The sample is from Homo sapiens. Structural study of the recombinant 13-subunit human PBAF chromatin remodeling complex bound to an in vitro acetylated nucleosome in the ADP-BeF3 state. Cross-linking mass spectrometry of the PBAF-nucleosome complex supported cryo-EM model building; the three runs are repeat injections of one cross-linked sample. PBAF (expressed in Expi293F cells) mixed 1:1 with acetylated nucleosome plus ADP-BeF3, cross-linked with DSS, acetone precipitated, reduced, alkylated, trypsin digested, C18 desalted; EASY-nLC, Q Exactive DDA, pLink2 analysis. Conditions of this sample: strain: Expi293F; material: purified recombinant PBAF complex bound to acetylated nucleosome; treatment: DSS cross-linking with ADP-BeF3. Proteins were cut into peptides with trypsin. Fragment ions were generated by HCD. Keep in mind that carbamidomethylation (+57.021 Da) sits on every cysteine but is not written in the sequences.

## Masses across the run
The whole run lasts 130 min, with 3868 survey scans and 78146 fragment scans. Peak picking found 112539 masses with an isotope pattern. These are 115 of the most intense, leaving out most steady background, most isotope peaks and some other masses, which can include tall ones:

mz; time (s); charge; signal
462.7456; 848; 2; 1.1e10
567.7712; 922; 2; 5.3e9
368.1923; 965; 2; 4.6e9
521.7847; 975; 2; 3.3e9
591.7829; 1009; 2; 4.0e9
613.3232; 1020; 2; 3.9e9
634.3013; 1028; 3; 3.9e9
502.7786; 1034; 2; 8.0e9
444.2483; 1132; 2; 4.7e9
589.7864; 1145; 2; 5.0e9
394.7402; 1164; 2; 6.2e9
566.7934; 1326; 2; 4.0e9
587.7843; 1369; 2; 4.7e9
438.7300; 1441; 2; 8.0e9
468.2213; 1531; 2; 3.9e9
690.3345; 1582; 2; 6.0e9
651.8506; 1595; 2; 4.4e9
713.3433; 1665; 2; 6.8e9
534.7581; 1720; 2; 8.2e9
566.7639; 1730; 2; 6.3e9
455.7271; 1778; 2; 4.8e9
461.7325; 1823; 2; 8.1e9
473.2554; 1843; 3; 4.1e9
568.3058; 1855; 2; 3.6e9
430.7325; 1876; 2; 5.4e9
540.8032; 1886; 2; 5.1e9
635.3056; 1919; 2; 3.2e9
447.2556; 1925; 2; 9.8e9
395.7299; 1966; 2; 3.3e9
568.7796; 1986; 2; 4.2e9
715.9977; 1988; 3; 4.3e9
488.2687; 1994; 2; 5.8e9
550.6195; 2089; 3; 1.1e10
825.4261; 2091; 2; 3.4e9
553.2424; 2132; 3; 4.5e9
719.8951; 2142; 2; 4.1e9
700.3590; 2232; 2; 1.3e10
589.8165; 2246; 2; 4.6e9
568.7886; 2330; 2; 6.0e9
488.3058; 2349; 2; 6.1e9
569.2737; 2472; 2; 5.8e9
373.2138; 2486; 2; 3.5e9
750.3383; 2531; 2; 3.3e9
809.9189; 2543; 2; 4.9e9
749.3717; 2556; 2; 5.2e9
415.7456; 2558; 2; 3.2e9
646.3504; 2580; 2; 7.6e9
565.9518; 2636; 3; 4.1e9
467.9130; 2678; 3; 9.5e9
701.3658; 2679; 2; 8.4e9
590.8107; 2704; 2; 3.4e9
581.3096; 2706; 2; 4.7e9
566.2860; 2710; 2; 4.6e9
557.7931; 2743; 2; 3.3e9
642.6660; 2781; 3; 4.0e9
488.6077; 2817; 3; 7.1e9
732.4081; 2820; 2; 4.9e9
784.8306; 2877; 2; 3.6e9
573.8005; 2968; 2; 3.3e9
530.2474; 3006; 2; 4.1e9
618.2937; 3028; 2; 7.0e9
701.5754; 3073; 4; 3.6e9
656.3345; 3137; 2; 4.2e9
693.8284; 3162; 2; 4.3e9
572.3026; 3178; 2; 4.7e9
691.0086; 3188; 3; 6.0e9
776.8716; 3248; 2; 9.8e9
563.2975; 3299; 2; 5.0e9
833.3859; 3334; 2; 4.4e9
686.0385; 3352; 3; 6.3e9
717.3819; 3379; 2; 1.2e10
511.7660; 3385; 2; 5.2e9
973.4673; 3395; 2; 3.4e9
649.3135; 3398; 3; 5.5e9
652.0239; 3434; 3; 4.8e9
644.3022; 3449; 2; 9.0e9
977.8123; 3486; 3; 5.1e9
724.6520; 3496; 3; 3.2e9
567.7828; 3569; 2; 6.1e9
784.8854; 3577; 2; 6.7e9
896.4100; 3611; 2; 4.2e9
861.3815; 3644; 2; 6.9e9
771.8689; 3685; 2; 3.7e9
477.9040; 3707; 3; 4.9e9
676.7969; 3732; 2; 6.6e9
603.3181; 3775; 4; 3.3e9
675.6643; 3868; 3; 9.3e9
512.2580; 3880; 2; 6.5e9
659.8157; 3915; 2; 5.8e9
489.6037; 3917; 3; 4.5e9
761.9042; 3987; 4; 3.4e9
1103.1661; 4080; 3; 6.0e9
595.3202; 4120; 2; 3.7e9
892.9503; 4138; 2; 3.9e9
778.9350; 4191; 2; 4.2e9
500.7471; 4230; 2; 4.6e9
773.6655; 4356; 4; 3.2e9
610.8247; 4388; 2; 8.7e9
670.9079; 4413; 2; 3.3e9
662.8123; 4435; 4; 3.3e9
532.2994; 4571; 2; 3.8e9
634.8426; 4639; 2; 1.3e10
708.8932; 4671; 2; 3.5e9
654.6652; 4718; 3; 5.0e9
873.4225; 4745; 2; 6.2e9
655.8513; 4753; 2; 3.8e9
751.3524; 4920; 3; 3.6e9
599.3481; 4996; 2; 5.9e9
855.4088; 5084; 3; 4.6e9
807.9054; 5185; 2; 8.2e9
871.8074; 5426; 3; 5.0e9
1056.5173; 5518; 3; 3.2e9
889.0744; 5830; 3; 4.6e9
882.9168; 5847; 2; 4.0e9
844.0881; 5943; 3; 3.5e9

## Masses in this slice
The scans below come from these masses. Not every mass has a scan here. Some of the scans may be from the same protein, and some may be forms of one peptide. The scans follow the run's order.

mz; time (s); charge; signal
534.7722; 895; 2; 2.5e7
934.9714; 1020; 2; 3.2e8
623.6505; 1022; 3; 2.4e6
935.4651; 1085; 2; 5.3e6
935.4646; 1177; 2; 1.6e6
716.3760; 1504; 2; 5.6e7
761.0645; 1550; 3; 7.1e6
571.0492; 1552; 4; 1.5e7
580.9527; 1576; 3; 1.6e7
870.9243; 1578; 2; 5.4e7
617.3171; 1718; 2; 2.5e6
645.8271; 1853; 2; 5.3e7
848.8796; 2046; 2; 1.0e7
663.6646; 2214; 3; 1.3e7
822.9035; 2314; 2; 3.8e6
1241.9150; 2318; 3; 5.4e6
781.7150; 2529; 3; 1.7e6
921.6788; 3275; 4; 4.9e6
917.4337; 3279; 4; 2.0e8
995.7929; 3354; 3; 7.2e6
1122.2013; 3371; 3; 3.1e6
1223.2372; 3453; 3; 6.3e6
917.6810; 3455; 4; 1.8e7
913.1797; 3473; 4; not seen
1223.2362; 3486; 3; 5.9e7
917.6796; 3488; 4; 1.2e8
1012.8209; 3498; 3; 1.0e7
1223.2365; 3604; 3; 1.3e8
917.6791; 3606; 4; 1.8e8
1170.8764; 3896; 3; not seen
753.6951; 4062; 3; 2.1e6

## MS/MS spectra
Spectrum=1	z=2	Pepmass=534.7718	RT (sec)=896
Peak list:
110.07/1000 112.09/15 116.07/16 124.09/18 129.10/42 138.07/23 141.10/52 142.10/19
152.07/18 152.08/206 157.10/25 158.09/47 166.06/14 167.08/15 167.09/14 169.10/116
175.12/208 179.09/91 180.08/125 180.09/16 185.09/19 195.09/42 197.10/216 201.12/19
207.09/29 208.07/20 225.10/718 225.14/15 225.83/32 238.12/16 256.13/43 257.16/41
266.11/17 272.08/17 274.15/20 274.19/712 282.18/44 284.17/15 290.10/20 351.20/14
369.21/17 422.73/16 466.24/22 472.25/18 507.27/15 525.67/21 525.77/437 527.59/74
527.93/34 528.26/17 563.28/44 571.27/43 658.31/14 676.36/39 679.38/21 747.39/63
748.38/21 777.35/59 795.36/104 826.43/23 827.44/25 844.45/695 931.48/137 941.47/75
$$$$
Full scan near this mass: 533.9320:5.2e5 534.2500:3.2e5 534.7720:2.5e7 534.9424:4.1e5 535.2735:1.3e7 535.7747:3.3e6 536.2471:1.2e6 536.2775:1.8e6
Interpretation: HSPALSSDVR (prob. 99%)
Marked peaks: immonium H = 110.07, immonium R-NH3 = 112.09, int. PA-CO = 141.10, int. SP-CO = 157.10, y1-NH3+ = 158.09, int. SP-H2O = 167.08, int. PA = 169.10, y1+ = 175.12, int. SP = 185.09, a2+ = 197.10, int. LS = 201.12, b2-H2O+ = 207.09, b2+ = 225.10, int. SPA-H2O = 238.12, int. SPA = 256.13, y2-NH3+ = 257.16, int. SSD-H2O = 272.08, y2+ = 274.19, int. PAL = 282.18, int. SSD = 290.10, int. SPAL = 369.21, y8++ = 422.73, y9++ = 466.24, p-H2O++ = 525.77, y5+ = 563.28, int. PALSSD = 571.27, y6+ = 676.36, y7+ = 747.39, b8-H2O+ = 777.35, b8+ = 795.36, y8-H2O+ = 826.43, y8-H2O+ iso1 = 827.44, y8+ = 844.45, y9+ = 931.48

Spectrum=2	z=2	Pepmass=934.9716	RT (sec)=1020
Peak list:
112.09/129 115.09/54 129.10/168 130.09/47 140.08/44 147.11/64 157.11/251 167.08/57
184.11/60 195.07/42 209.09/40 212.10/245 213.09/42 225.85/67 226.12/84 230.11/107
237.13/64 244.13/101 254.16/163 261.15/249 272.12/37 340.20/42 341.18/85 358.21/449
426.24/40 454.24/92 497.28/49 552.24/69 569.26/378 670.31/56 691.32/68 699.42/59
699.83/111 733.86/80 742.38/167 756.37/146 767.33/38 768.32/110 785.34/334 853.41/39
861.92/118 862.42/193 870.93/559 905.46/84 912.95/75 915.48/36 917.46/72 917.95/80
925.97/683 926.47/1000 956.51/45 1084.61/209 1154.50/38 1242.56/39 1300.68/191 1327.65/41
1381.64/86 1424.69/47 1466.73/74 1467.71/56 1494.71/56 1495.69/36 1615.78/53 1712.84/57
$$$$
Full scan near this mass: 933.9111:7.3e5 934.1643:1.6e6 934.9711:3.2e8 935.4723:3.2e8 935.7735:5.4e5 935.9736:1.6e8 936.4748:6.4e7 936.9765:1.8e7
Interpretation: RPAEDTDRETVAGIPNK (prob. 99%)
Marked peaks: immonium R-NH3 = 112.09, y1-H2O+ = 129.10, y1-NH3+ = 130.09, y1+ = 147.11, int. PN-CO = 184.11, int. PN = 212.10, b2-NH3+ = 237.13, y2-NH3+ = 244.13, b2+ = 254.16, y2+ = 261.15, y3-H2O+ = 340.20, y3-NH3+ = 341.18, y3+ = 358.21, a4+ = 426.24, b4+ = 454.24, b5-NH3+ = 552.24, b5+ = 569.26, b6+ = 670.31, b13-NH3++ = 691.32, b13++ = 699.83, b14++ = 756.37, b7-H2O+ = 767.33, b7-NH3+ = 768.32, b7+ = 785.34, b16-NH3++ = 853.41, b16++ = 861.92, b16++ iso1 = 862.42, p-H2O++ = 925.97, p-NH3++ = 926.47, y10+ = 1084.61, b10-NH3+ = 1154.50, y12+ = 1300.68, b13-NH3+ = 1381.64, b14-NH3+ = 1494.71, y15+ = 1615.78, y16+ = 1712.84

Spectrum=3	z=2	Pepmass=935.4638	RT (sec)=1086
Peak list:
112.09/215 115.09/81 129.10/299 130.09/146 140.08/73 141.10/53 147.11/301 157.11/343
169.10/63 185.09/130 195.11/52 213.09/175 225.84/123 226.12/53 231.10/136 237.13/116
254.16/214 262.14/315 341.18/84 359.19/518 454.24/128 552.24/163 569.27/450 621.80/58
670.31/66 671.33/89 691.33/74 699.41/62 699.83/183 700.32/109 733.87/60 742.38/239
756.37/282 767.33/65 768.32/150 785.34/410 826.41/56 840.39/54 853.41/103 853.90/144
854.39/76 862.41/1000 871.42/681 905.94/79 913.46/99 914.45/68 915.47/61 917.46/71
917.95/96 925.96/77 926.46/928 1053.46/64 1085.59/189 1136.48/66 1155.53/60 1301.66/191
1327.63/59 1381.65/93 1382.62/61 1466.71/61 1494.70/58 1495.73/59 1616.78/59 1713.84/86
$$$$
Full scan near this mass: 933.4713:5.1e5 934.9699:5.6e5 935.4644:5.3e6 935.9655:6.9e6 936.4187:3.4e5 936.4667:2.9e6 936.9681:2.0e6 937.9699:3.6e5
Against scan 2, this peptide measures about 0.98 Da heavier. Shared peaks include that scan's b2+, b4+, b5+, b6+, b7+, b13++, b14++ and y1+. Moved by the same mass, divided by the ion's charge: scan 2's b16++ to 862.41, y2+ to 262.14, y3+ to 359.19, y10+ to 1085.59, y12+ to 1301.66.
Interpretation: RPAEDTDRETVAGIPN[+0.9840]K (prob. 99%)
Marked peaks: immonium R-NH3 = 112.09, y1-H2O+ = 129.10, y1-NH3+ = 130.09, int. PA-CO = 141.10, y1+ = 147.11, int. PA = 169.10, int. PN[+0.9840]-CO = 185.09, int. PN[+0.9840] = 213.09, int. ET = 231.10, b2-NH3+ = 237.13, b2+ = 254.16, y2+ = 262.14, y3-H2O+ = 341.18, y3+ = 359.19, b4+ = 454.24, b5-NH3+ = 552.24, b5+ = 569.27, b6+ = 670.31, b13++ = 699.83, b14++ = 756.37, b7-H2O+ = 767.33, b7-NH3+ = 768.32, b7+ = 785.34, b16-H2O++ = 853.41, b16-NH3++ = 853.90, b16++ = 862.41, p-H2O++ = 926.46, b9-NH3+ = 1053.46, y10+ = 1085.59, y12+ = 1301.66, b14-NH3+ = 1494.70, y15+ = 1616.78

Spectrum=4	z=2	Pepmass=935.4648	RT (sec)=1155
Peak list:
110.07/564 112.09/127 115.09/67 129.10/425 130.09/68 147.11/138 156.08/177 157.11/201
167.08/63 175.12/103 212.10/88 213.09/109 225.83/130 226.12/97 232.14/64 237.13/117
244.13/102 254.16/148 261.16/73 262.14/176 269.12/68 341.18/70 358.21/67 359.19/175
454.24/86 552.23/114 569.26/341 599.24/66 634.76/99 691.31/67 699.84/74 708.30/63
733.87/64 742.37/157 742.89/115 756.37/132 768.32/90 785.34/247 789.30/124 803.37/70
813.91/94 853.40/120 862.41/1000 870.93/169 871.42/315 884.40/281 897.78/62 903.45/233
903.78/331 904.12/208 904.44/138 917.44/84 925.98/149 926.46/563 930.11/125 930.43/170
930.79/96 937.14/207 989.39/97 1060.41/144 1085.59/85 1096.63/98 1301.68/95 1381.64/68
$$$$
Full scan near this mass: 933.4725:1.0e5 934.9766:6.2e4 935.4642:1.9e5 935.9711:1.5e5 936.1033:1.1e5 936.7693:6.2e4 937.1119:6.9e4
Same precursor as scan 3. The peaks in common include scan 3's b7+, b13++, b14++, b16++, y1+, y2+, y3+ and y10+.
Interpretation: RPAEDTDRETVAGIPN[+0.9840]K (prob. 98%)
Marked peaks: immonium R-NH3 = 112.09, y1-H2O+ = 129.10, y1-NH3+ = 130.09, y1+ = 147.11, b2-NH3+ = 237.13, y2-H2O+ = 244.13, b2+ = 254.16, y2+ = 262.14, y3-H2O+ = 341.18, y3+ = 359.19, b4+ = 454.24, b5-NH3+ = 552.23, b5+ = 569.26, b13-NH3++ = 691.31, b13++ = 699.84, b14++ = 756.37, b7-NH3+ = 768.32, b7+ = 785.34, b16-H2O++ = 853.40, b16++ = 862.41, p-H2O++ = 926.46, y10+ = 1085.59, b13-NH3+ = 1381.64

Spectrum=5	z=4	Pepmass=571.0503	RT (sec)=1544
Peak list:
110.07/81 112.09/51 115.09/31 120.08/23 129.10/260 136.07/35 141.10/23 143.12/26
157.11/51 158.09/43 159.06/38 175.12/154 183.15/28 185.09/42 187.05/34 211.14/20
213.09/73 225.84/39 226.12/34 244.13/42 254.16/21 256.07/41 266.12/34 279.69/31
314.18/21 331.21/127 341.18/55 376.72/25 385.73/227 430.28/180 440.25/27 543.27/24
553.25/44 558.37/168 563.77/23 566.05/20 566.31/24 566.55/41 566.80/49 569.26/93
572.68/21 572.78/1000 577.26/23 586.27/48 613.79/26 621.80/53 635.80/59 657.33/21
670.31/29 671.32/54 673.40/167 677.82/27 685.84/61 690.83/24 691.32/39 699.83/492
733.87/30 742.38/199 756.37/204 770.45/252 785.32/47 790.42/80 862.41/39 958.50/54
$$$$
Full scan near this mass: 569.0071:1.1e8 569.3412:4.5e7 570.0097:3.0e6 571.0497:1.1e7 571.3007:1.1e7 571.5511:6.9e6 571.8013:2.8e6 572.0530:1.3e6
Compared with scan 4, the neutral mass is about 411.26 Da heavier. The peaks in common include scan 4's b2+, b5+, b13++, b14++ and b16++. Moved by the same mass: scan 4's y1+ to 558.37 (y5+ here), y2+ to 673.40 (y6+ here), y3+ to 770.45 (y7+ here).
Interpretation: RPAEDTDRETVAGIPN[+0.9840]KVGVR (prob. 99%)
Marked peaks: immonium R-NH3 = 112.09, y1-H2O+ = 157.11, y1-NH3+ = 158.09, y1+ = 175.12, int. IP-CO = 183.15, int. PN[+0.9840]-CO = 185.09, int. IP = 211.14, int. PN[+0.9840] = 213.09, int. N[+0.9840]K = 244.13, b2+ = 254.16, y5++ = 279.69, y3-NH3+ = 314.18, y3+ = 331.21, int. PN[+0.9840]K = 341.18, y7++ = 385.73, y4+ = 430.28, int. PN[+0.9840]KV = 440.25, y5+ = 558.37, p-H2O++++ = 566.55, p-NH3++++ = 566.80, b5+ = 569.26, b10-H2O++ = 577.26, b10++ = 586.27, b11++ = 635.80, b6+ = 670.31, b12++ = 671.32, y6+ = 673.40, b13-H2O++ = 690.83, b13-NH3++ = 691.32, b13++ = 699.83, b14++ = 756.37, y7+ = 770.45, b16++ = 862.41

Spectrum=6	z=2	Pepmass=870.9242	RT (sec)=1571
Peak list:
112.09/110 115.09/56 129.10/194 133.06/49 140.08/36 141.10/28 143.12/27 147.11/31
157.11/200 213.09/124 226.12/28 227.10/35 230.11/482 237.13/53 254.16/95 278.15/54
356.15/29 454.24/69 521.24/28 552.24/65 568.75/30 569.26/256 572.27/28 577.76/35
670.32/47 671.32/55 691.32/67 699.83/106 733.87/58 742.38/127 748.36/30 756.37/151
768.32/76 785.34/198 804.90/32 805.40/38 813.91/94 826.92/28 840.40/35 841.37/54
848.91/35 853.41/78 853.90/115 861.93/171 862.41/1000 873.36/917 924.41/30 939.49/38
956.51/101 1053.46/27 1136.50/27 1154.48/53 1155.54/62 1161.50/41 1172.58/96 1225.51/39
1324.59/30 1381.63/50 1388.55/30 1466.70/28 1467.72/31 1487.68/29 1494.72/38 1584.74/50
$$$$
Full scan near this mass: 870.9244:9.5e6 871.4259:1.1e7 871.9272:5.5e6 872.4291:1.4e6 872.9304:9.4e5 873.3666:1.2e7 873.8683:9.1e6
Relative to scan 2, the neutral mass is about 128.09 Da lighter. Recurring here: that scan's b2+, b4+, b5+, b6+, b7+, b13++ and b14++. Shifted by that mass: scan 2's y2+ to 133.06 (y1+ here), y3+ to 230.11 (y2+ here), y10+ to 956.51 (y9+ here), y12+ to 1172.58 (y11+ here), y15+ to 1487.68 (y14+ here).
Interpretation: RPAEDTDRETVAGIPN (prob. 99%)
Marked peaks: immonium R-NH3 = 112.09, y1+ = 133.06, y2-NH3+ = 213.09, y2+ = 230.11, b2-NH3+ = 237.13, b2+ = 254.16, b4+ = 454.24, b5-NH3+ = 552.24, b5+ = 569.26, b10-NH3++ = 577.76, b6+ = 670.32, b12++ = 671.32, b13-NH3++ = 691.32, b13++ = 699.83, b14++ = 756.37, b7-NH3+ = 768.32, b7+ = 785.34, b15++ = 804.90, b15++ iso1 = 805.40, p-H2O++ = 861.93, p-NH3++ = 862.41, b8-NH3+ = 924.41, y9-NH3+ = 939.49, y9+ = 956.51, b9-NH3+ = 1053.46, y11+ = 1172.58, b12-NH3+ = 1324.59, b13-NH3+ = 1381.63, y14+ = 1487.68, b14-NH3+ = 1494.72, y15+ = 1584.74

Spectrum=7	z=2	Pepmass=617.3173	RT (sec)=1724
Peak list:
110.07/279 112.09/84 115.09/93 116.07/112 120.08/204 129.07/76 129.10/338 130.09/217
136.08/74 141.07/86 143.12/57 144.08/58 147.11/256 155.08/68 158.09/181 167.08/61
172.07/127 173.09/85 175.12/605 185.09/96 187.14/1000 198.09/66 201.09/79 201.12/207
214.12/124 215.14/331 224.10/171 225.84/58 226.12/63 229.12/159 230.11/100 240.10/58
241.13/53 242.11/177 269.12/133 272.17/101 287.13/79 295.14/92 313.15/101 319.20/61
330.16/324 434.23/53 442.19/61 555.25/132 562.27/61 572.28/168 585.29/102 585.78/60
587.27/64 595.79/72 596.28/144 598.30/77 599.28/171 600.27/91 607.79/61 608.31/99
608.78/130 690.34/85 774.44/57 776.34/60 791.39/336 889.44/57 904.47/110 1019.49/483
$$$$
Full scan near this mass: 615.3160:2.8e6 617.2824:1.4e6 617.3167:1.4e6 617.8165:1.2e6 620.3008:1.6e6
Interpretation: TLDITQQDTAK (prob. 99%)
Marked peaks: y1-H2O+ = 129.10, y1-NH3+ = 130.09, y1+ = 147.11, a2+ = 187.14, y2-NH3+ = 201.12, b2+ = 215.14, y3+ = 319.20, b3+ = 330.16, y4+ = 434.23, p-H2O++ = 608.31, y6+ = 690.34, y7+ = 791.39, y8+ = 904.47, y9+ = 1019.49

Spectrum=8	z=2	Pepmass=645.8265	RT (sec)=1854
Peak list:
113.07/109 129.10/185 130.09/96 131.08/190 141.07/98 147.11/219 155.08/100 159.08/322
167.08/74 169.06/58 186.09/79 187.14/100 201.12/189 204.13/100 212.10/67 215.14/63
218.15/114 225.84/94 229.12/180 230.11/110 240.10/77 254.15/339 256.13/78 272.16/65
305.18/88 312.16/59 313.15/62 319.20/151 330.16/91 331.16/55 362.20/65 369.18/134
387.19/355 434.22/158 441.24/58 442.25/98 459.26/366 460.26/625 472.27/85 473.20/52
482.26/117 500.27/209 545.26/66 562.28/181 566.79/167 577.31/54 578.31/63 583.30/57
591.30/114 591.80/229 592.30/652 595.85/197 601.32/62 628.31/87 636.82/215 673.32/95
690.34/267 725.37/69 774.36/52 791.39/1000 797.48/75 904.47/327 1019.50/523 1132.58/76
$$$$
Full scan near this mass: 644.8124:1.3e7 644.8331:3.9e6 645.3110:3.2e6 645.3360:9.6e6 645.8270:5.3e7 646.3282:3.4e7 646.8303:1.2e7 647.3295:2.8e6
Relative to scan 7, this peptide measures about 57.02 Da heavier. Recurring here: scan 7's y1+, y3+, y4+, y6+, y7+, y8+ and y9+. Shifted by that mass: scan 7's b2+ to 272.16 (b3+ here), b3+ to 387.19 (b4+ here).
Interpretation: GTLDITQQDTAK (prob. 99%)
Marked peaks: y1-H2O+ = 129.10, y1-NH3+ = 130.09, a2+ = 131.08, b2-H2O+ = 141.07, y1+ = 147.11, b2+ = 159.08, int. TL-CO = 187.14, y2-NH3+ = 201.12, int. TQ-H2O = 212.10, int. TL = 215.14, y2+ = 218.15, int. LD = 229.12, int. TQ = 230.11, b3-H2O+ = 254.15, b3+ = 272.16, int. TLD-H2O = 312.16, y3+ = 319.20, int. TLD = 330.16, b4-H2O+ = 369.18, b4+ = 387.19, y4+ = 434.22, a5+ = 472.27, int. TQQD = 473.20, b5-H2O+ = 482.26, b5+ = 500.27, y5-NH3+ = 545.26, y5+ = 562.28, y10++ = 566.79, b6-H2O+ = 583.30, b6+ = 601.32, p-H2O++ = 636.82, y6-NH3+ = 673.32, y6+ = 690.34, y7-NH3+ = 774.36, y7+ = 791.39, y8+ = 904.47, y9+ = 1019.50, y10+ = 1132.58

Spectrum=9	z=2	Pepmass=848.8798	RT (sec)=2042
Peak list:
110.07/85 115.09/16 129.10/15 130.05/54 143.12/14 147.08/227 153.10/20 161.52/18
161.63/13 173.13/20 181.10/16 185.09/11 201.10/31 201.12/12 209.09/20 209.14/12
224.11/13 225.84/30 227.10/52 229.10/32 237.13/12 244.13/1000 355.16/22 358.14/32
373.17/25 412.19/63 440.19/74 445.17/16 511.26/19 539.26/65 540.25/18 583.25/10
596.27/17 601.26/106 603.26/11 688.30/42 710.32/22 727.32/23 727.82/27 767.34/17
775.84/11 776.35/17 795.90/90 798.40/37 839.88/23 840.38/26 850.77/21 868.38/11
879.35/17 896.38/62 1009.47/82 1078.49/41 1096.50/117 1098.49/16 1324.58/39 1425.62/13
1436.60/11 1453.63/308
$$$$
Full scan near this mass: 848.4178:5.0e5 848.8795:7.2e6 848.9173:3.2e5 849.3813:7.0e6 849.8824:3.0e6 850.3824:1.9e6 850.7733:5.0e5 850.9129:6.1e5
Interpretation: TSNHVGNGEISPMEPQ (prob. 99%)
Marked peaks: immonium H = 110.07, y1-NH3+ = 130.05, y1+ = 147.08, int. IS-CO = 173.13, int. SP = 185.09, int. PM-CO = 201.10, int. IS = 201.12, int. HV-CO = 209.14, y2-NH3+ = 227.10, int. PM = 229.10, int. HV = 237.13, y2+ = 244.13, y3-H2O+ = 355.16, int. PME = 358.14, y3+ = 373.17, a4+ = 412.19, b4+ = 440.19, int. SPME = 445.17, a5+ = 511.26, b5+ = 539.26, y5-H2O+ = 583.25, b6+ = 596.27, y5+ = 601.26, y6+ = 688.30, b7+ = 710.32, b14++ = 727.32, b14++ iso1 = 727.82, b8+ = 767.34, b15++ = 775.84, b15++ iso1 = 776.35, p-H2O++ = 839.88, p-H2O++ iso1 = 840.38, b9-NH3+ = 879.35, b9+ = 896.38, b10+ = 1009.47, b11-H2O+ = 1078.49, b11+ = 1096.50, b13+ = 1324.58, b14-NH3+ = 1436.60, b14+ = 1453.63

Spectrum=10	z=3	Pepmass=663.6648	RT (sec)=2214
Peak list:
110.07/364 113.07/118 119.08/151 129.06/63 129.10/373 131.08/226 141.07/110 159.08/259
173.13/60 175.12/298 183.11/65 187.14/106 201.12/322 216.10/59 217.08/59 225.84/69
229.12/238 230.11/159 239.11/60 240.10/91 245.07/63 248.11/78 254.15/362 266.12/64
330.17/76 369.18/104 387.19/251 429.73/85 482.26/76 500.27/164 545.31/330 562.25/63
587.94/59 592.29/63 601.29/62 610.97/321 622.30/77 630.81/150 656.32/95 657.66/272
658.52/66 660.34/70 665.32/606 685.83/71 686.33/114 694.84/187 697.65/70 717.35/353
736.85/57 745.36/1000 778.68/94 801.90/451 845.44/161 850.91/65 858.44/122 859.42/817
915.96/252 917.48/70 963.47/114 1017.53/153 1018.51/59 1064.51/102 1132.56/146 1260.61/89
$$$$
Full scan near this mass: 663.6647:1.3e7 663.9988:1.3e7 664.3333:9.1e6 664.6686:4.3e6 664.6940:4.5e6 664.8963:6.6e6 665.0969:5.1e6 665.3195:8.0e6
Against scan 8, this peptide measures about 698.33 Da heavier. Recurring here: that scan's b2+, b4+ and b5+. Moved by the same mass, divided by the ion's charge: that scan's y1+ to 845.44 (y7+ here), y3+ to 1017.53 (y9+ here), y4+ to 1132.56 (y10+ here), y5+ to 1260.61 (y11+ here), y10++ to 915.96 (y16++ here).
Interpretation: GTLDITQQDTAKGDQLER (prob. 99%)
Marked peaks: a2+ = 131.08, b2-H2O+ = 141.07, b2+ = 159.08, y1+ = 175.12, int. LD-CO = 201.12, int. DT = 217.08, int. LD = 229.12, int. TQ = 230.11, b3-H2O+ = 254.15, int. TLD = 330.17, b4-H2O+ = 369.18, b4+ = 387.19, b5-H2O+ = 482.26, b5+ = 500.27, y4+ = 545.31, y16+++ = 610.97, y11-NH3++ = 622.30, y11++ = 630.81, p-H2O+++ = 657.66, y12-H2O++ = 685.83, y12-NH3++ = 686.33, y12++ = 694.84, y6+ = 717.35, y13-NH3++ = 736.85, y13++ = 745.36, y14++ = 801.90, y7+ = 845.44, y15-NH3++ = 850.91, y15++ = 859.42, y16++ = 915.96, y9+ = 1017.53, y10+ = 1132.56, y11+ = 1260.61

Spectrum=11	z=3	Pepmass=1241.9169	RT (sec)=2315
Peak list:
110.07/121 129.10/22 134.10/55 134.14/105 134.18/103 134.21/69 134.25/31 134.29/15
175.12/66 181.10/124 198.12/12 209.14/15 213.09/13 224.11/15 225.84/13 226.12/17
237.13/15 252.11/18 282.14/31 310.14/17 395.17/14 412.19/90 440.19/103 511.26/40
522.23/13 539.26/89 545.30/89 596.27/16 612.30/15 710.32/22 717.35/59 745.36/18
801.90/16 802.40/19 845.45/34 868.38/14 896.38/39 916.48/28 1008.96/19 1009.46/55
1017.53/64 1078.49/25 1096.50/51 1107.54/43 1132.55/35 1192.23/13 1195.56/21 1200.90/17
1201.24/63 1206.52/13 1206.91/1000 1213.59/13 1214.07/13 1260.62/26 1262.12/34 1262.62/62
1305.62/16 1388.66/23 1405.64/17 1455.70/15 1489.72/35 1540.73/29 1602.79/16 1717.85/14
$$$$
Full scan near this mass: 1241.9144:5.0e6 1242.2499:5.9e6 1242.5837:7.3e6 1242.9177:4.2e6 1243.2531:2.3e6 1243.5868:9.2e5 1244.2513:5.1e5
Interpretation: no peptide assigned

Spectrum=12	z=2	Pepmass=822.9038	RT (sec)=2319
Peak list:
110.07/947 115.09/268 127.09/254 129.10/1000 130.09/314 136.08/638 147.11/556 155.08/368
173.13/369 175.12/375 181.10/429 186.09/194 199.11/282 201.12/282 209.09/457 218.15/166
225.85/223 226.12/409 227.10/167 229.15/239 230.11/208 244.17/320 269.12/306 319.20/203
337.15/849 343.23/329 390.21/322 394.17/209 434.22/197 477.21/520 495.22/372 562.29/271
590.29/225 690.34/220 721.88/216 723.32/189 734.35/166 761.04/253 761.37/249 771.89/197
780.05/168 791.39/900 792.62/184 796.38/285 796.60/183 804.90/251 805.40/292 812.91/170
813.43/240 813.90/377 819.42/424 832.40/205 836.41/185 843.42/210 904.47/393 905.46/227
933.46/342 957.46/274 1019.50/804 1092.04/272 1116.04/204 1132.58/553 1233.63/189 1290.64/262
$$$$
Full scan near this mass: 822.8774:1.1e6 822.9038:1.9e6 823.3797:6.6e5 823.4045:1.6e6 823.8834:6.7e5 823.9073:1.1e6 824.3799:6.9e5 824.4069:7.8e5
Compared with scan 8, this peptide measures about 354.15 Da heavier. The peaks in common include that scan's y3+, y4+, y5+, y6+, y7+, y8+, y9+ and y10+.
Interpretation: EPQGTLDITQQDTAK (prob. 99%)
Marked peaks: y1-H2O+ = 129.10, y1-NH3+ = 130.09, y1+ = 147.11, a2+ = 199.11, y2-NH3+ = 201.12, b2-H2O+ = 209.09, y2+ = 218.15, b2+ = 227.10, y3+ = 319.20, b3-H2O+ = 337.15, b4-H2O+ = 394.17, y4+ = 434.22, b5-H2O+ = 495.22, y5+ = 562.29, y6+ = 690.34, b7-H2O+ = 723.32, y7+ = 791.39, p-H2O++ = 813.90, b8-H2O+ = 836.41, y8+ = 904.47, y9+ = 1019.50, y10+ = 1132.58, y11+ = 1233.63, y12+ = 1290.64

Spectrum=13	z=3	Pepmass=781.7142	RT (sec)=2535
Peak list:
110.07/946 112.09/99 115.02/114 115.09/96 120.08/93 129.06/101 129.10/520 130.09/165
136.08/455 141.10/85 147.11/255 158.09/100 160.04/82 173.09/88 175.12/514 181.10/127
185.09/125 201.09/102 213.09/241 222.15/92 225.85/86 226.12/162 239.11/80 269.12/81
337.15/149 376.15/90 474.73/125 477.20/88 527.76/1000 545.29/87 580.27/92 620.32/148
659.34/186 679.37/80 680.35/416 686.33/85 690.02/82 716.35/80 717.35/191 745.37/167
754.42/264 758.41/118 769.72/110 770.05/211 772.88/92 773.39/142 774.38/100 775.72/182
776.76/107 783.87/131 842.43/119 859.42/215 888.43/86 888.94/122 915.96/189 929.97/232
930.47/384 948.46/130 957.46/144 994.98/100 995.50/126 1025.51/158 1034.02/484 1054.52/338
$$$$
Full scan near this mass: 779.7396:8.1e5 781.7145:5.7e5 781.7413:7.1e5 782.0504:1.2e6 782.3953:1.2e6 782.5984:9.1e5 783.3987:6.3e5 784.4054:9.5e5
Compared with scan 10, the neutral mass is about 354.15 Da heavier. Recurring here: scan 10's y1+, y4+, y6+, y13++, y15++ and y16++.
Interpretation: EPQGTLDITQQDTAKGDQLER (prob. 90%)
Marked peaks: immonium R-NH3 = 112.09, y1-NH3+ = 158.09, y1+ = 175.12, b3-H2O+ = 337.15, y4+ = 545.29, y12-NH3++ = 686.33, y6+ = 717.35, y13++ = 745.37, p-H2O+++ = 775.72, y15++ = 859.42, y16++ = 915.96, y17-H2O++ = 957.46, y18++ = 994.98

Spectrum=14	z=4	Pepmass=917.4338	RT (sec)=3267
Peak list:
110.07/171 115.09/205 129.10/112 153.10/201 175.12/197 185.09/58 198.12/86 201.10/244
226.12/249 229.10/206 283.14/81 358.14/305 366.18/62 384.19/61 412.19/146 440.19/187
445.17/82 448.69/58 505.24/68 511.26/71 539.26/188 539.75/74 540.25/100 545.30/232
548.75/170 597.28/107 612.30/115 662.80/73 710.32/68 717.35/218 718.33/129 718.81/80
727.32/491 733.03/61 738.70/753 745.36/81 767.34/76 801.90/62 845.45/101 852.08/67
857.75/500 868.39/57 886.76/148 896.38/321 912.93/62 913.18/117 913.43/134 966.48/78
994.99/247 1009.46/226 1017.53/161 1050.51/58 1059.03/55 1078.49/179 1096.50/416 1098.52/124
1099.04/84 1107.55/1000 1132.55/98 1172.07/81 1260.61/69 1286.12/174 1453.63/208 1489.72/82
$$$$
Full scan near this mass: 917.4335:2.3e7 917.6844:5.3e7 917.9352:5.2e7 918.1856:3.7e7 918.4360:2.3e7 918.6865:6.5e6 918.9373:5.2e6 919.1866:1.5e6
Against scan 13, this peptide measures about 1323.59 Da heavier. The peaks in common include that scan's y1+, y4+, y6+, y13++ and y18++.
Interpretation: TSNHVGNGEISPMEPQGTLDITQQDTAKGDQLER (prob. 99%)
Marked peaks: immonium H = 110.07, y1+ = 175.12, int. SP = 185.09, int. PQ-CO = 198.12, int. PM-CO = 201.10, int. PQ = 226.12, int. PM = 229.10, int. PQG = 283.14, int. PME = 358.14, int. PQGT = 384.19, a4+ = 412.19, b4+ = 440.19, int. SPME = 445.17, b9++ = 448.69, b10++ = 505.24, a5+ = 511.26, b5+ = 539.26, b11-H2O++ = 539.75, y4+ = 545.30, b11++ = 548.75, b12++ = 597.28, int. PQGTLD = 612.30, b13++ = 662.80, b7+ = 710.32, y6+ = 717.35, b14-NH3++ = 718.81, b14++ = 727.32, y20+++ = 738.70, y13++ = 745.36, b8+ = 767.34, y14++ = 801.90, y7+ = 845.45, y23+++ = 857.75, b17++ = 868.39, y24+++ = 886.76, b9+ = 896.38, p-H2O++++ = 912.93, p-NH3++++ = 913.18, p-NH3++++ iso1 = 913.43, y17++ = 966.48, y18++ = 994.99, b10+ = 1009.46, y9+ = 1017.53, y19-NH3++ = 1050.51, y19++ = 1059.03, b11-H2O+ = 1078.49, b11+ = 1096.50, y20-NH3++ = 1099.04, y20++ = 1107.55, y10+ = 1132.55, y21++ = 1172.07, y11+ = 1260.61, y23++ = 1286.12, b14+ = 1453.63, y13+ = 1489.72

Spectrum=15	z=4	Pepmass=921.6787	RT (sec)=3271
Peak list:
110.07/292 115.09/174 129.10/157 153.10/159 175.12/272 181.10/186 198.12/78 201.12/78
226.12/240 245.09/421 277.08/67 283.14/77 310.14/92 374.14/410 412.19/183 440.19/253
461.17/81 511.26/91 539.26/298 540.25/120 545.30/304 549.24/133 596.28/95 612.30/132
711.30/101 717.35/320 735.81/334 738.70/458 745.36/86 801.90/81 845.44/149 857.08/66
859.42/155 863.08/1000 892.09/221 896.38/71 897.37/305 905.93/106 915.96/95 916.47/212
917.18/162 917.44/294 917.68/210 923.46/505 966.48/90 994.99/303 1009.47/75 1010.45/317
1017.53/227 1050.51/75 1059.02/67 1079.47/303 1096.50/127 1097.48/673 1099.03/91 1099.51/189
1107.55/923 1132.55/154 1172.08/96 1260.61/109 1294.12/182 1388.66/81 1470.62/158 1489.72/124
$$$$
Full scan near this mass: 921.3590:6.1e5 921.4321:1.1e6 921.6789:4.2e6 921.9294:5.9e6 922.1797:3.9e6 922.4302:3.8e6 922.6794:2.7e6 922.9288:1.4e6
Against scan 14, this peptide measures about 16.98 Da heavier. Shared peaks include scan 14's y13++, y14++, y17++, y18++, y19++, y20++, y20+++ and y21++. Shifted by that mass, divided by the ion's charge: that scan's b14+ to 1470.62, b14++ to 735.81.
Interpretation: TSNHVGN[+0.9840]GEISPM[+15.9949]EPQGTLDITQQDTAKGDQLER (prob. 98%)
Marked peaks: immonium H = 110.07, y1+ = 175.12, int. PQ-CO = 198.12, int. IS = 201.12, int. PQ = 226.12, int. PM[+15.9949] = 245.09, int. M[+15.9949]E = 277.08, int. PQG = 283.14, int. PM[+15.9949]E = 374.14, a4+ = 412.19, b4+ = 440.19, int. SPM[+15.9949]E = 461.17, a5+ = 511.26, b5+ = 539.26, y4+ = 545.30, b11++ = 549.24, b6+ = 596.28, int. PQGTLD = 612.30, b7+ = 711.30, y6+ = 717.35, b14++ = 735.81, y20+++ = 738.70, y13++ = 745.36, y14++ = 801.90, y7+ = 845.44, y15++ = 859.42, y23+++ = 863.08, y24+++ = 892.09, b9+ = 897.37, y16++ = 915.96, p-H2O++++ = 917.18, p-H2O++++ iso1 = 917.44, p-H2O++++ iso2 = 917.68, y17++ = 966.48, y18++ = 994.99, b10+ = 1010.45, y9+ = 1017.53, y19-NH3++ = 1050.51, y19++ = 1059.02, b11-H2O+ = 1079.47, b11+ = 1097.48, y20-NH3++ = 1099.03, y20++ = 1107.55, y10+ = 1132.55, y21++ = 1172.08, y11+ = 1260.61, y23++ = 1294.12, y12+ = 1388.66, b14+ = 1470.62, y13+ = 1489.72

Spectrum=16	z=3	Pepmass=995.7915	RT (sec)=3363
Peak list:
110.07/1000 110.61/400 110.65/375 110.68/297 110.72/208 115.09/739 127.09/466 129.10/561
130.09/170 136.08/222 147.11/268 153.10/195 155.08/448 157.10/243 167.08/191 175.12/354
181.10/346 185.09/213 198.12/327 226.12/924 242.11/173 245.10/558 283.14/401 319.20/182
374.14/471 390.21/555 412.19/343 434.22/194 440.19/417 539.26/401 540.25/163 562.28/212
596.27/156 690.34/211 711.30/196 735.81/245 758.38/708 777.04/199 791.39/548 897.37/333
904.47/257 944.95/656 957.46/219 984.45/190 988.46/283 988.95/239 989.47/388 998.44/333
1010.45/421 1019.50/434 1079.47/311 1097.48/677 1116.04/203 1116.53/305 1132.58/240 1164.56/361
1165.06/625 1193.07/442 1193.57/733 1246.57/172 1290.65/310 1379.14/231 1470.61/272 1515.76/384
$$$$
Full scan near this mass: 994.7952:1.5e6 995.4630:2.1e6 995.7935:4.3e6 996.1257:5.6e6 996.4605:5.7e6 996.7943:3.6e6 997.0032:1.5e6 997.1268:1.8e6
Relative to scan 15, this peptide measures about 698.33 Da lighter. The peaks in common include that scan's b5+, b6+, b7+, b9+, b10+, b11+, b14+ and b14++. Shifted by that mass: scan 15's y7+ to 147.11 (y1+ here), y9+ to 319.20 (y3+ here), y10+ to 434.22 (y4+ here), y11+ to 562.28 (y5+ here), y12+ to 690.34 (y6+ here).
Interpretation: TSNHVGN[+0.9840]GEISPM[+15.9949]EPQGTLDITQQDTAK (prob. 98%)
Marked peaks: immonium H = 110.07, y1-H2O+ = 129.10, y1-NH3+ = 130.09, y1+ = 147.11, int. VG = 157.10, int. SP-H2O = 167.08, int. SP = 185.09, int. PQ-CO = 198.12, int. PQ = 226.12, int. PM[+15.9949] = 245.10, int. PQG = 283.14, y3+ = 319.20, int. PM[+15.9949]E = 374.14, a4+ = 412.19, y4+ = 434.22, b4+ = 440.19, b5+ = 539.26, y5+ = 562.28, b6+ = 596.27, y6+ = 690.34, b7+ = 711.30, b14++ = 735.81, y14++ = 758.38, y7+ = 791.39, b9+ = 897.37, y8+ = 904.47, y17++ = 944.95, y18++ = 988.46, b10+ = 1010.45, y9+ = 1019.50, b11-H2O+ = 1079.47, b11+ = 1097.48, y10+ = 1132.58, y12+ = 1290.65, b14+ = 1470.61, y14+ = 1515.76

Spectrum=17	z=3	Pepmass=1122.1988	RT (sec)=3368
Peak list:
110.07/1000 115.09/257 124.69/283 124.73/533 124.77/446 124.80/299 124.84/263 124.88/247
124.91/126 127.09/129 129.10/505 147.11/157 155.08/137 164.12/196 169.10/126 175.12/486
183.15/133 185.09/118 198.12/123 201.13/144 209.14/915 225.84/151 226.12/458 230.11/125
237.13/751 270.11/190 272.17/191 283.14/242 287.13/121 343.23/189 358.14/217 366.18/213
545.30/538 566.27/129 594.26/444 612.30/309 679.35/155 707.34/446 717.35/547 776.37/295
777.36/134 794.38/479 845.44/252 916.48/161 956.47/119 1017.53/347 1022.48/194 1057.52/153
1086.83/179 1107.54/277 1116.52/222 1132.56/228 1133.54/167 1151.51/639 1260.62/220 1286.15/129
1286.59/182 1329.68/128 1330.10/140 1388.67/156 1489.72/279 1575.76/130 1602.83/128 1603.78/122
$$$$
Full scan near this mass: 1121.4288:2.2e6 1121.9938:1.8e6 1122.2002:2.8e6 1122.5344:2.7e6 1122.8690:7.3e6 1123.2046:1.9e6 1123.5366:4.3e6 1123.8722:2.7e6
Relative to scan 14, the neutral mass is about 302.13 Da lighter. Recurring here: scan 14's y4+, y6+, y7+, y9+, y10+, y11+, y13+ and y20++. Shifted by that mass: scan 14's b9+ to 594.26 (b6+ here), b10+ to 707.34 (b7+ here), b11+ to 794.38 (b8+ here), b14+ to 1151.51 (b11+ here).
Interpretation: HVGNGEISPMEPQGTLDITQQDTAKGDQLER (prob. 99%)
Marked peaks: immonium H = 110.07, y1+ = 175.12, int. SP = 185.09, int. PQ-CO = 198.12, a2+ = 209.14, int. PQ = 226.12, int. TQ = 230.11, b2+ = 237.13, int. PQG = 283.14, y2-NH3+ = 287.13, y4+ = 545.30, a6+ = 566.27, b6+ = 594.26, int. PQGTLD = 612.30, a7+ = 679.35, b7+ = 707.34, y6+ = 717.35, b8-H2O+ = 776.37, b8-NH3+ = 777.36, b8+ = 794.38, y7+ = 845.44, y8+ = 916.48, y9+ = 1017.53, b10+ = 1022.48, y20++ = 1107.54, p-NH3+++ = 1116.52, y10+ = 1132.56, b11+ = 1151.51, y11+ = 1260.62, y12+ = 1388.67, y13+ = 1489.72

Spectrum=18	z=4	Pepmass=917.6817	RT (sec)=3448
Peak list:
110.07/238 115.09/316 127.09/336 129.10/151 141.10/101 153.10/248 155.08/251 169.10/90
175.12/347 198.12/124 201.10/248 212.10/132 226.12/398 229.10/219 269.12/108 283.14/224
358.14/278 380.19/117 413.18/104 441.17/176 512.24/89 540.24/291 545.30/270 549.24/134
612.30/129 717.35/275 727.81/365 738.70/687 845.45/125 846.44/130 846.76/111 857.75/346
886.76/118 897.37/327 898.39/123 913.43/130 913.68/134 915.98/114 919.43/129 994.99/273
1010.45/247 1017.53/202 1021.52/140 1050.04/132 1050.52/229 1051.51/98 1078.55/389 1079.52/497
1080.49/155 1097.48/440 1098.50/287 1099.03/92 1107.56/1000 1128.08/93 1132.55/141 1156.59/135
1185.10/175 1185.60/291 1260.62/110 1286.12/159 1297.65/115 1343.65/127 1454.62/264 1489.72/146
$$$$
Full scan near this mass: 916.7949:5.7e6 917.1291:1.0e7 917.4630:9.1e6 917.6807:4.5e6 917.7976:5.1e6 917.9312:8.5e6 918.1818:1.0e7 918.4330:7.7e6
Compared with scan 14, the neutral mass is about 0.99 Da heavier. The peaks in common include that scan's y11+, y13+, y18++, y20++, y20+++, y23++, y23+++ and y24+++. Shifted by that mass: scan 14's b4+ to 441.17, b5+ to 540.24, b9+ to 897.37, b10+ to 1010.45, b11+ to 1097.48.
Interpretation: TSN[+0.9840]HVGNGEISPMEPQGTLDITQQDTAKGDQLER (prob. 85%)
Marked peaks: immonium H = 110.07, y1+ = 175.12, int. PQ-CO = 198.12, int. PM-CO = 201.10, int. PQ = 226.12, int. PM = 229.10, int. PQG = 283.14, int. PME = 358.14, a4+ = 413.18, b4+ = 441.17, a5+ = 512.24, b5+ = 540.24, y4+ = 545.30, b11++ = 549.24, int. PQGTLD = 612.30, y6+ = 717.35, b14++ = 727.81, y20+++ = 738.70, y7+ = 845.45, y23+++ = 857.75, y24+++ = 886.76, b9+ = 897.37, y18++ = 994.99, b10+ = 1010.45, y9+ = 1017.53, b11+ = 1097.48, y20-NH3++ = 1099.03, y20++ = 1107.56, y10+ = 1132.55, y11+ = 1260.62, y23++ = 1286.12, b14+ = 1454.62, y13+ = 1489.72

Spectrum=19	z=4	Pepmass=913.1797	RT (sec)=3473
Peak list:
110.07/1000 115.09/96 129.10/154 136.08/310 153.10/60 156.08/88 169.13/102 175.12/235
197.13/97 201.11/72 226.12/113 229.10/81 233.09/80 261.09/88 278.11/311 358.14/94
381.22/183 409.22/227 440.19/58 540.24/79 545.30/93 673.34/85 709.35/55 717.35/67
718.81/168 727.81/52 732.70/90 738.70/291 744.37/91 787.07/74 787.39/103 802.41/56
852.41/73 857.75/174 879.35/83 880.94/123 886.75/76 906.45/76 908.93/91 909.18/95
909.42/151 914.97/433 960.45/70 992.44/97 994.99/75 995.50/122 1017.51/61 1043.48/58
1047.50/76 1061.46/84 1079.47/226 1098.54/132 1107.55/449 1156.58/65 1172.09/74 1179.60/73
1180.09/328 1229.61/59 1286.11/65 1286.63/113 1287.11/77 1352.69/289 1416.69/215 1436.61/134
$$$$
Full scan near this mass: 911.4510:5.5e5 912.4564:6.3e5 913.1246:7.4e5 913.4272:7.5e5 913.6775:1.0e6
Interpretation: TSNHVGN[-17.0265]GEISPMEPQGTLDITQQDTAKGDQLER (prob. 35%)
Marked peaks: immonium H = 110.07, y1+ = 175.12, int. PM-CO = 201.11, int. PQ = 226.12, int. PM = 229.10, int. ME = 261.09, b4+ = 440.19, b11++ = 540.24, y4+ = 545.30, y6+ = 717.35, b14++ = 718.81, y20+++ = 738.70, y23+++ = 857.75, b9+ = 879.35, y24+++ = 886.75, p-NH3++++ = 908.93, p-NH3++++ iso1 = 909.18, b10+ = 992.44, y18++ = 994.99, y18++ iso1 = 995.50, b11-H2O+ = 1061.46, b11+ = 1079.47, y20-H2O++ = 1098.54, y20++ = 1107.55, y21++ = 1172.09, y23++ = 1286.11, b14+ = 1436.61

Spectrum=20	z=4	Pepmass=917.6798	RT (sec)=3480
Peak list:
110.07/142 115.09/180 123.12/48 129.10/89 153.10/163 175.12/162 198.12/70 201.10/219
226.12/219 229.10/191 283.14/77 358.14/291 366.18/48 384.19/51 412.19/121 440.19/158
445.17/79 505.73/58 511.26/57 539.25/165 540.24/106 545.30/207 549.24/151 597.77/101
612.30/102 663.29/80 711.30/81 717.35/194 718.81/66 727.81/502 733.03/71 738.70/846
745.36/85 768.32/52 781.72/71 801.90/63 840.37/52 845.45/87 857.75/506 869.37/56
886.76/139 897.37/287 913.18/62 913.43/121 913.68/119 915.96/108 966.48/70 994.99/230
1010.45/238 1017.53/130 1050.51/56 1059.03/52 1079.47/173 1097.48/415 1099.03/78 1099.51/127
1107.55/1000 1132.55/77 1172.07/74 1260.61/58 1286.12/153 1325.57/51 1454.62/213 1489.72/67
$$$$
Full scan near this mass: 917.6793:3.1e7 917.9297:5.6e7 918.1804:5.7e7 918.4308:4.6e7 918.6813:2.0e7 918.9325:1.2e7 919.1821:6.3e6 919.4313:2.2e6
Same precursor as scan 18. A modification may sit on another residue here, which would move the fragments between the two sites. Recurring here: scan 18's y11+, y13+, y18++, y20++, y20+++, y23++, y23+++ and y24+++.
Interpretation: TSNHVGN[+0.9840]GEISPMEPQGTLDITQQDTAKGDQLER (prob. 95%)
Marked peaks: immonium H = 110.07, y1+ = 175.12, int. PQ-CO = 198.12, int. PM-CO = 201.10, int. PQ = 226.12, int. PM = 229.10, int. PQG = 283.14, int. PME = 358.14, int. PQGT = 384.19, a4+ = 412.19, b4+ = 440.19, int. SPME = 445.17, b10++ = 505.73, a5+ = 511.26, b5+ = 539.25, b11-H2O++ = 540.24, y4+ = 545.30, b11++ = 549.24, b12++ = 597.77, int. PQGTLD = 612.30, b13++ = 663.29, b7+ = 711.30, y6+ = 717.35, b14-H2O++ = 718.81, b14++ = 727.81, y20+++ = 738.70, y13++ = 745.36, b8+ = 768.32, y21+++ = 781.72, y14++ = 801.90, b16++ = 840.37, y7+ = 845.45, y23+++ = 857.75, a9+ = 869.37, y24+++ = 886.76, b9+ = 897.37, p-H2O++++ = 913.18, p-NH3++++ = 913.43, p-NH3++++ iso1 = 913.68, y16++ = 915.96, y17++ = 966.48, y18++ = 994.99, b10+ = 1010.45, y9+ = 1017.53, y19-NH3++ = 1050.51, y19++ = 1059.03, b11-H2O+ = 1079.47, b11+ = 1097.48, y20-NH3++ = 1099.03, y20++ = 1107.55, y10+ = 1132.55, y21++ = 1172.07, y11+ = 1260.61, y23++ = 1286.12, b13+ = 1325.57, b14+ = 1454.62, y13+ = 1489.72

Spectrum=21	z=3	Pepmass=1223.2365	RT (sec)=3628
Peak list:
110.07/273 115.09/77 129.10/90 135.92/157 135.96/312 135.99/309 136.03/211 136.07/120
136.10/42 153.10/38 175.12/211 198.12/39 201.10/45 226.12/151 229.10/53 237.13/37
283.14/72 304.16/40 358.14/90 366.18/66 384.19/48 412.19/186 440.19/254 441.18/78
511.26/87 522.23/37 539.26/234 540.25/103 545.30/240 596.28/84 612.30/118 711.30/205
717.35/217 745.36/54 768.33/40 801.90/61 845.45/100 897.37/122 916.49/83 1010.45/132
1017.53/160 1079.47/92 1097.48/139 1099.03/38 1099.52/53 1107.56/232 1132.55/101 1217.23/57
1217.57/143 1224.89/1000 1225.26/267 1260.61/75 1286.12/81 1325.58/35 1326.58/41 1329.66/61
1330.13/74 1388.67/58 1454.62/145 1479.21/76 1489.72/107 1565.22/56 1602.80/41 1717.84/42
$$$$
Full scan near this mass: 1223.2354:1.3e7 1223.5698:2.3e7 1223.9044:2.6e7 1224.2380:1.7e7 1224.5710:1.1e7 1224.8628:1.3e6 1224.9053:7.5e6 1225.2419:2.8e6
Same neutral mass as scan 20, in a different charge state, but 2 min later. The peaks in common include that scan's y9+, y10+, y11+, y13+, y13++, y14++, y20++ and y23++.
Interpretation: TSNHVGN[+0.9840]GEISPMEPQGTLDITQQDTAKGDQLER (prob. 99%)
Marked peaks: immonium H = 110.07, y1+ = 175.12, int. PQ-CO = 198.12, int. PQ = 226.12, int. HV = 237.13, int. PQG = 283.14, y2+ = 304.16, int. PME = 358.14, int. PQGT = 384.19, a4+ = 412.19, b4+ = 440.19, a5+ = 511.26, b5-NH3+ = 522.23, b5+ = 539.26, y4+ = 545.30, b6+ = 596.28, int. PQGTLD = 612.30, b7+ = 711.30, y6+ = 717.35, y13++ = 745.36, b8+ = 768.33, y14++ = 801.90, y7+ = 845.45, b9+ = 897.37, y8+ = 916.49, b10+ = 1010.45, y9+ = 1017.53, b11-H2O+ = 1079.47, b11+ = 1097.48, y20-NH3++ = 1099.03, y20++ = 1107.56, y10+ = 1132.55, p-H2O+++ = 1217.23, p-NH3+++ = 1217.57, y11+ = 1260.61, y23++ = 1286.12, b13+ = 1325.58, b13+ iso1 = 1326.58, y12+ = 1388.67, b14+ = 1454.62, y27++ = 1479.21, y13+ = 1489.72, y29++ = 1565.22, y14+ = 1602.80, y15+ = 1717.84

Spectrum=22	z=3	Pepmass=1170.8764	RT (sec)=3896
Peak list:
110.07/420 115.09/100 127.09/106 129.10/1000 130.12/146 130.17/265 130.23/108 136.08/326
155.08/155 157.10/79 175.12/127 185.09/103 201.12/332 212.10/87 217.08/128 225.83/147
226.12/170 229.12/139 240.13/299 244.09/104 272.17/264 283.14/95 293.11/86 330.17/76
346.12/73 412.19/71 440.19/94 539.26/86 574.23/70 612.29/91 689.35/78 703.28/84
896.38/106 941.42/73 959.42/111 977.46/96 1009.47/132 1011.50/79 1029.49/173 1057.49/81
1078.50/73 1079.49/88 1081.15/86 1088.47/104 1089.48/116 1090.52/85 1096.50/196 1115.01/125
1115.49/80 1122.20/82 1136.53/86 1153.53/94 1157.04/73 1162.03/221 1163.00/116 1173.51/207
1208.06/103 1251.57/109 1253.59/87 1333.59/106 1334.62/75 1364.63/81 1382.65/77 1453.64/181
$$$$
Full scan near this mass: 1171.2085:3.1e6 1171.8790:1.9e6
Against scan 14, this peptide measures about 156.10 Da lighter. The peaks in common include scan 14's b4+, b5+, b9+, b10+, b11+ and b14+. Moved by the same mass, divided by the ion's charge: that scan's y7+ to 689.35 (y6+ here), y20++ to 1029.49 (y19++ here), y23++ to 1208.06 (y22++ here).
Interpretation: TSNHVGNGEISPMEPQGTLDITQQDTAKGDQLE (prob. 60%)
Marked peaks: immonium H = 110.07, int. PQG = 283.14, int. EIS = 330.17, a4+ = 412.19, b4+ = 440.19, b5+ = 539.26, int. PQGTLD = 612.29, y6+ = 689.35, b9+ = 896.38, y9-NH3+ = 959.42, b10+ = 1009.47, y19++ = 1029.49, b11-H2O+ = 1078.50, b11-NH3+ = 1079.49, b11+ = 1096.50, y22++ = 1208.06, y23++ = 1251.57, b14+ = 1453.64

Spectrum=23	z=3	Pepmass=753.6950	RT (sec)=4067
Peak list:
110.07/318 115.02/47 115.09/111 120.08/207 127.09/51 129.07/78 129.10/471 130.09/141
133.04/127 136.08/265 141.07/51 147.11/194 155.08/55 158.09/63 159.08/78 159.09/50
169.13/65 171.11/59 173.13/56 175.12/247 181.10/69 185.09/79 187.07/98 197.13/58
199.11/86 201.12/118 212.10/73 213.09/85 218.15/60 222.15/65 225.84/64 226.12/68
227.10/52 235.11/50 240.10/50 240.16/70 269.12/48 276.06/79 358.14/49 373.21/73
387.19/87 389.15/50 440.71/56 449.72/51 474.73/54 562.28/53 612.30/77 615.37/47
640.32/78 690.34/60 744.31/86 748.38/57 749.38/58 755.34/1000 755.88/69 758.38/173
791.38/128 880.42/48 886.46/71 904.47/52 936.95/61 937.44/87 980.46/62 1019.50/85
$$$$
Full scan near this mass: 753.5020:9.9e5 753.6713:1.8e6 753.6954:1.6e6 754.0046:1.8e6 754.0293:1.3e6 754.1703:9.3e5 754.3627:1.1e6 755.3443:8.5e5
Compared with scan 12, this peptide measures about 614.27 Da heavier. Recurring here: that scan's y1+, y2+, y5+, y6+, y7+, y8+ and y9+.
Interpretation: GEISPMEPQGTLDITQQDTAK (prob. 99%)
Marked peaks: y1-H2O+ = 129.10, y1-NH3+ = 130.09, y1+ = 147.11, a2+ = 159.08, b2+ = 187.07, y2-NH3+ = 201.12, y2+ = 218.15, int. PME = 358.14, b4+ = 387.19, y5+ = 562.28, int. PQGTLD = 612.30, y6+ = 690.34, y14-H2O++ = 749.38, y14++ = 758.38, y7+ = 791.38, y8-H2O+ = 886.46, y8+ = 904.47, y17++ = 936.95, y18++ = 980.46, y9+ = 1019.50

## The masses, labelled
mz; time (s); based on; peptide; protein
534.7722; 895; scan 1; HSPALSSDVR; ARID2
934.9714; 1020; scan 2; RPAEDTDRETVAGIPNK; ARID2
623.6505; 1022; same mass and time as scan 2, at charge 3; RPAEDTDRETVAGIPNK; ARID2
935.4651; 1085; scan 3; RPAEDTDRETVAGIPN[+0.9840]K; ARID2
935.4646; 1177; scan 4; RPAEDTDRETVAGIPN[+0.9840]K; ARID2
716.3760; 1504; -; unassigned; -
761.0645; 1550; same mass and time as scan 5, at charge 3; RPAEDTDRETVAGIPN[+0.9840]KVGVR; ARID2
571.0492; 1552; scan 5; RPAEDTDRETVAGIPN[+0.9840]KVGVR; ARID2
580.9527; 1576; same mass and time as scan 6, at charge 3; RPAEDTDRETVAGIPN; ARID2
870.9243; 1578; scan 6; RPAEDTDRETVAGIPN; ARID2
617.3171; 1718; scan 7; TLDITQQDTAK; ARID2
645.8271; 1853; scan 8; GTLDITQQDTAK; ARID2
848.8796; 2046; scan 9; TSNHVGNGEISPMEPQ; ARID2
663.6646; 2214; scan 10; GTLDITQQDTAKGDQLER; ARID2
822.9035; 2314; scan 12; EPQGTLDITQQDTAK; ARID2
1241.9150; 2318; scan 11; unassigned; -
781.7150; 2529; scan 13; EPQGTLDITQQDTAKGDQLER; ARID2
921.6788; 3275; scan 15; TSNHVGN[+0.9840]GEISPM[+15.9949]EPQGTLDITQQDTAKGDQLER; ARID2
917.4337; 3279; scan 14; TSNHVGNGEISPMEPQGTLDITQQDTAKGDQLER; ARID2
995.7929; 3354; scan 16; TSNHVGN[+0.9840]GEISPM[+15.9949]EPQGTLDITQQDTAK; ARID2
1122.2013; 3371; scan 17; HVGNGEISPMEPQGTLDITQQDTAKGDQLER; ARID2
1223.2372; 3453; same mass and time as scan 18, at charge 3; TSN[+0.9840]HVGNGEISPMEPQGTLDITQQDTAKGDQLER; ARID2
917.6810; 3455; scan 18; TSN[+0.9840]HVGNGEISPMEPQGTLDITQQDTAKGDQLER; ARID2
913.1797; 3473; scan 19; TSNHVGN[-17.0265]GEISPMEPQGTLDITQQDTAKGDQLER (only a guess); ARID2, if the peptide is right
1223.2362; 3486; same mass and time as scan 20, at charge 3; TSNHVGN[+0.9840]GEISPMEPQGTLDITQQDTAKGDQLER; ARID2
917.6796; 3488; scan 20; TSNHVGN[+0.9840]GEISPMEPQGTLDITQQDTAKGDQLER; ARID2
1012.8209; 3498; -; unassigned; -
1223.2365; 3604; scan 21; TSNHVGN[+0.9840]GEISPMEPQGTLDITQQDTAKGDQLER; ARID2
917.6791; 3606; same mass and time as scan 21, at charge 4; TSNHVGN[+0.9840]GEISPMEPQGTLDITQQDTAKGDQLER; ARID2
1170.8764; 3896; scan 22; TSNHVGNGEISPMEPQGTLDITQQDTAKGDQLE (uncertain); ARID2, if the peptide is right
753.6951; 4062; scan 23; GEISPMEPQGTLDITQQDTAK; ARID2

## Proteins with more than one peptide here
- Scans 1, 2, 3, 4, 5, 6, 7, 8, 9, 10, 12, 13, 14, 15, 16, 17, 18, 20, 21 and 23: 14 peptides of AT-rich interactive domain-containing protein 2 (ARID2, Q68CP9). These scans cover residues 1381-1414, 1495-1504 and 1517-1537 of its 1835 residues. Scans 19 and 22 may belong here too.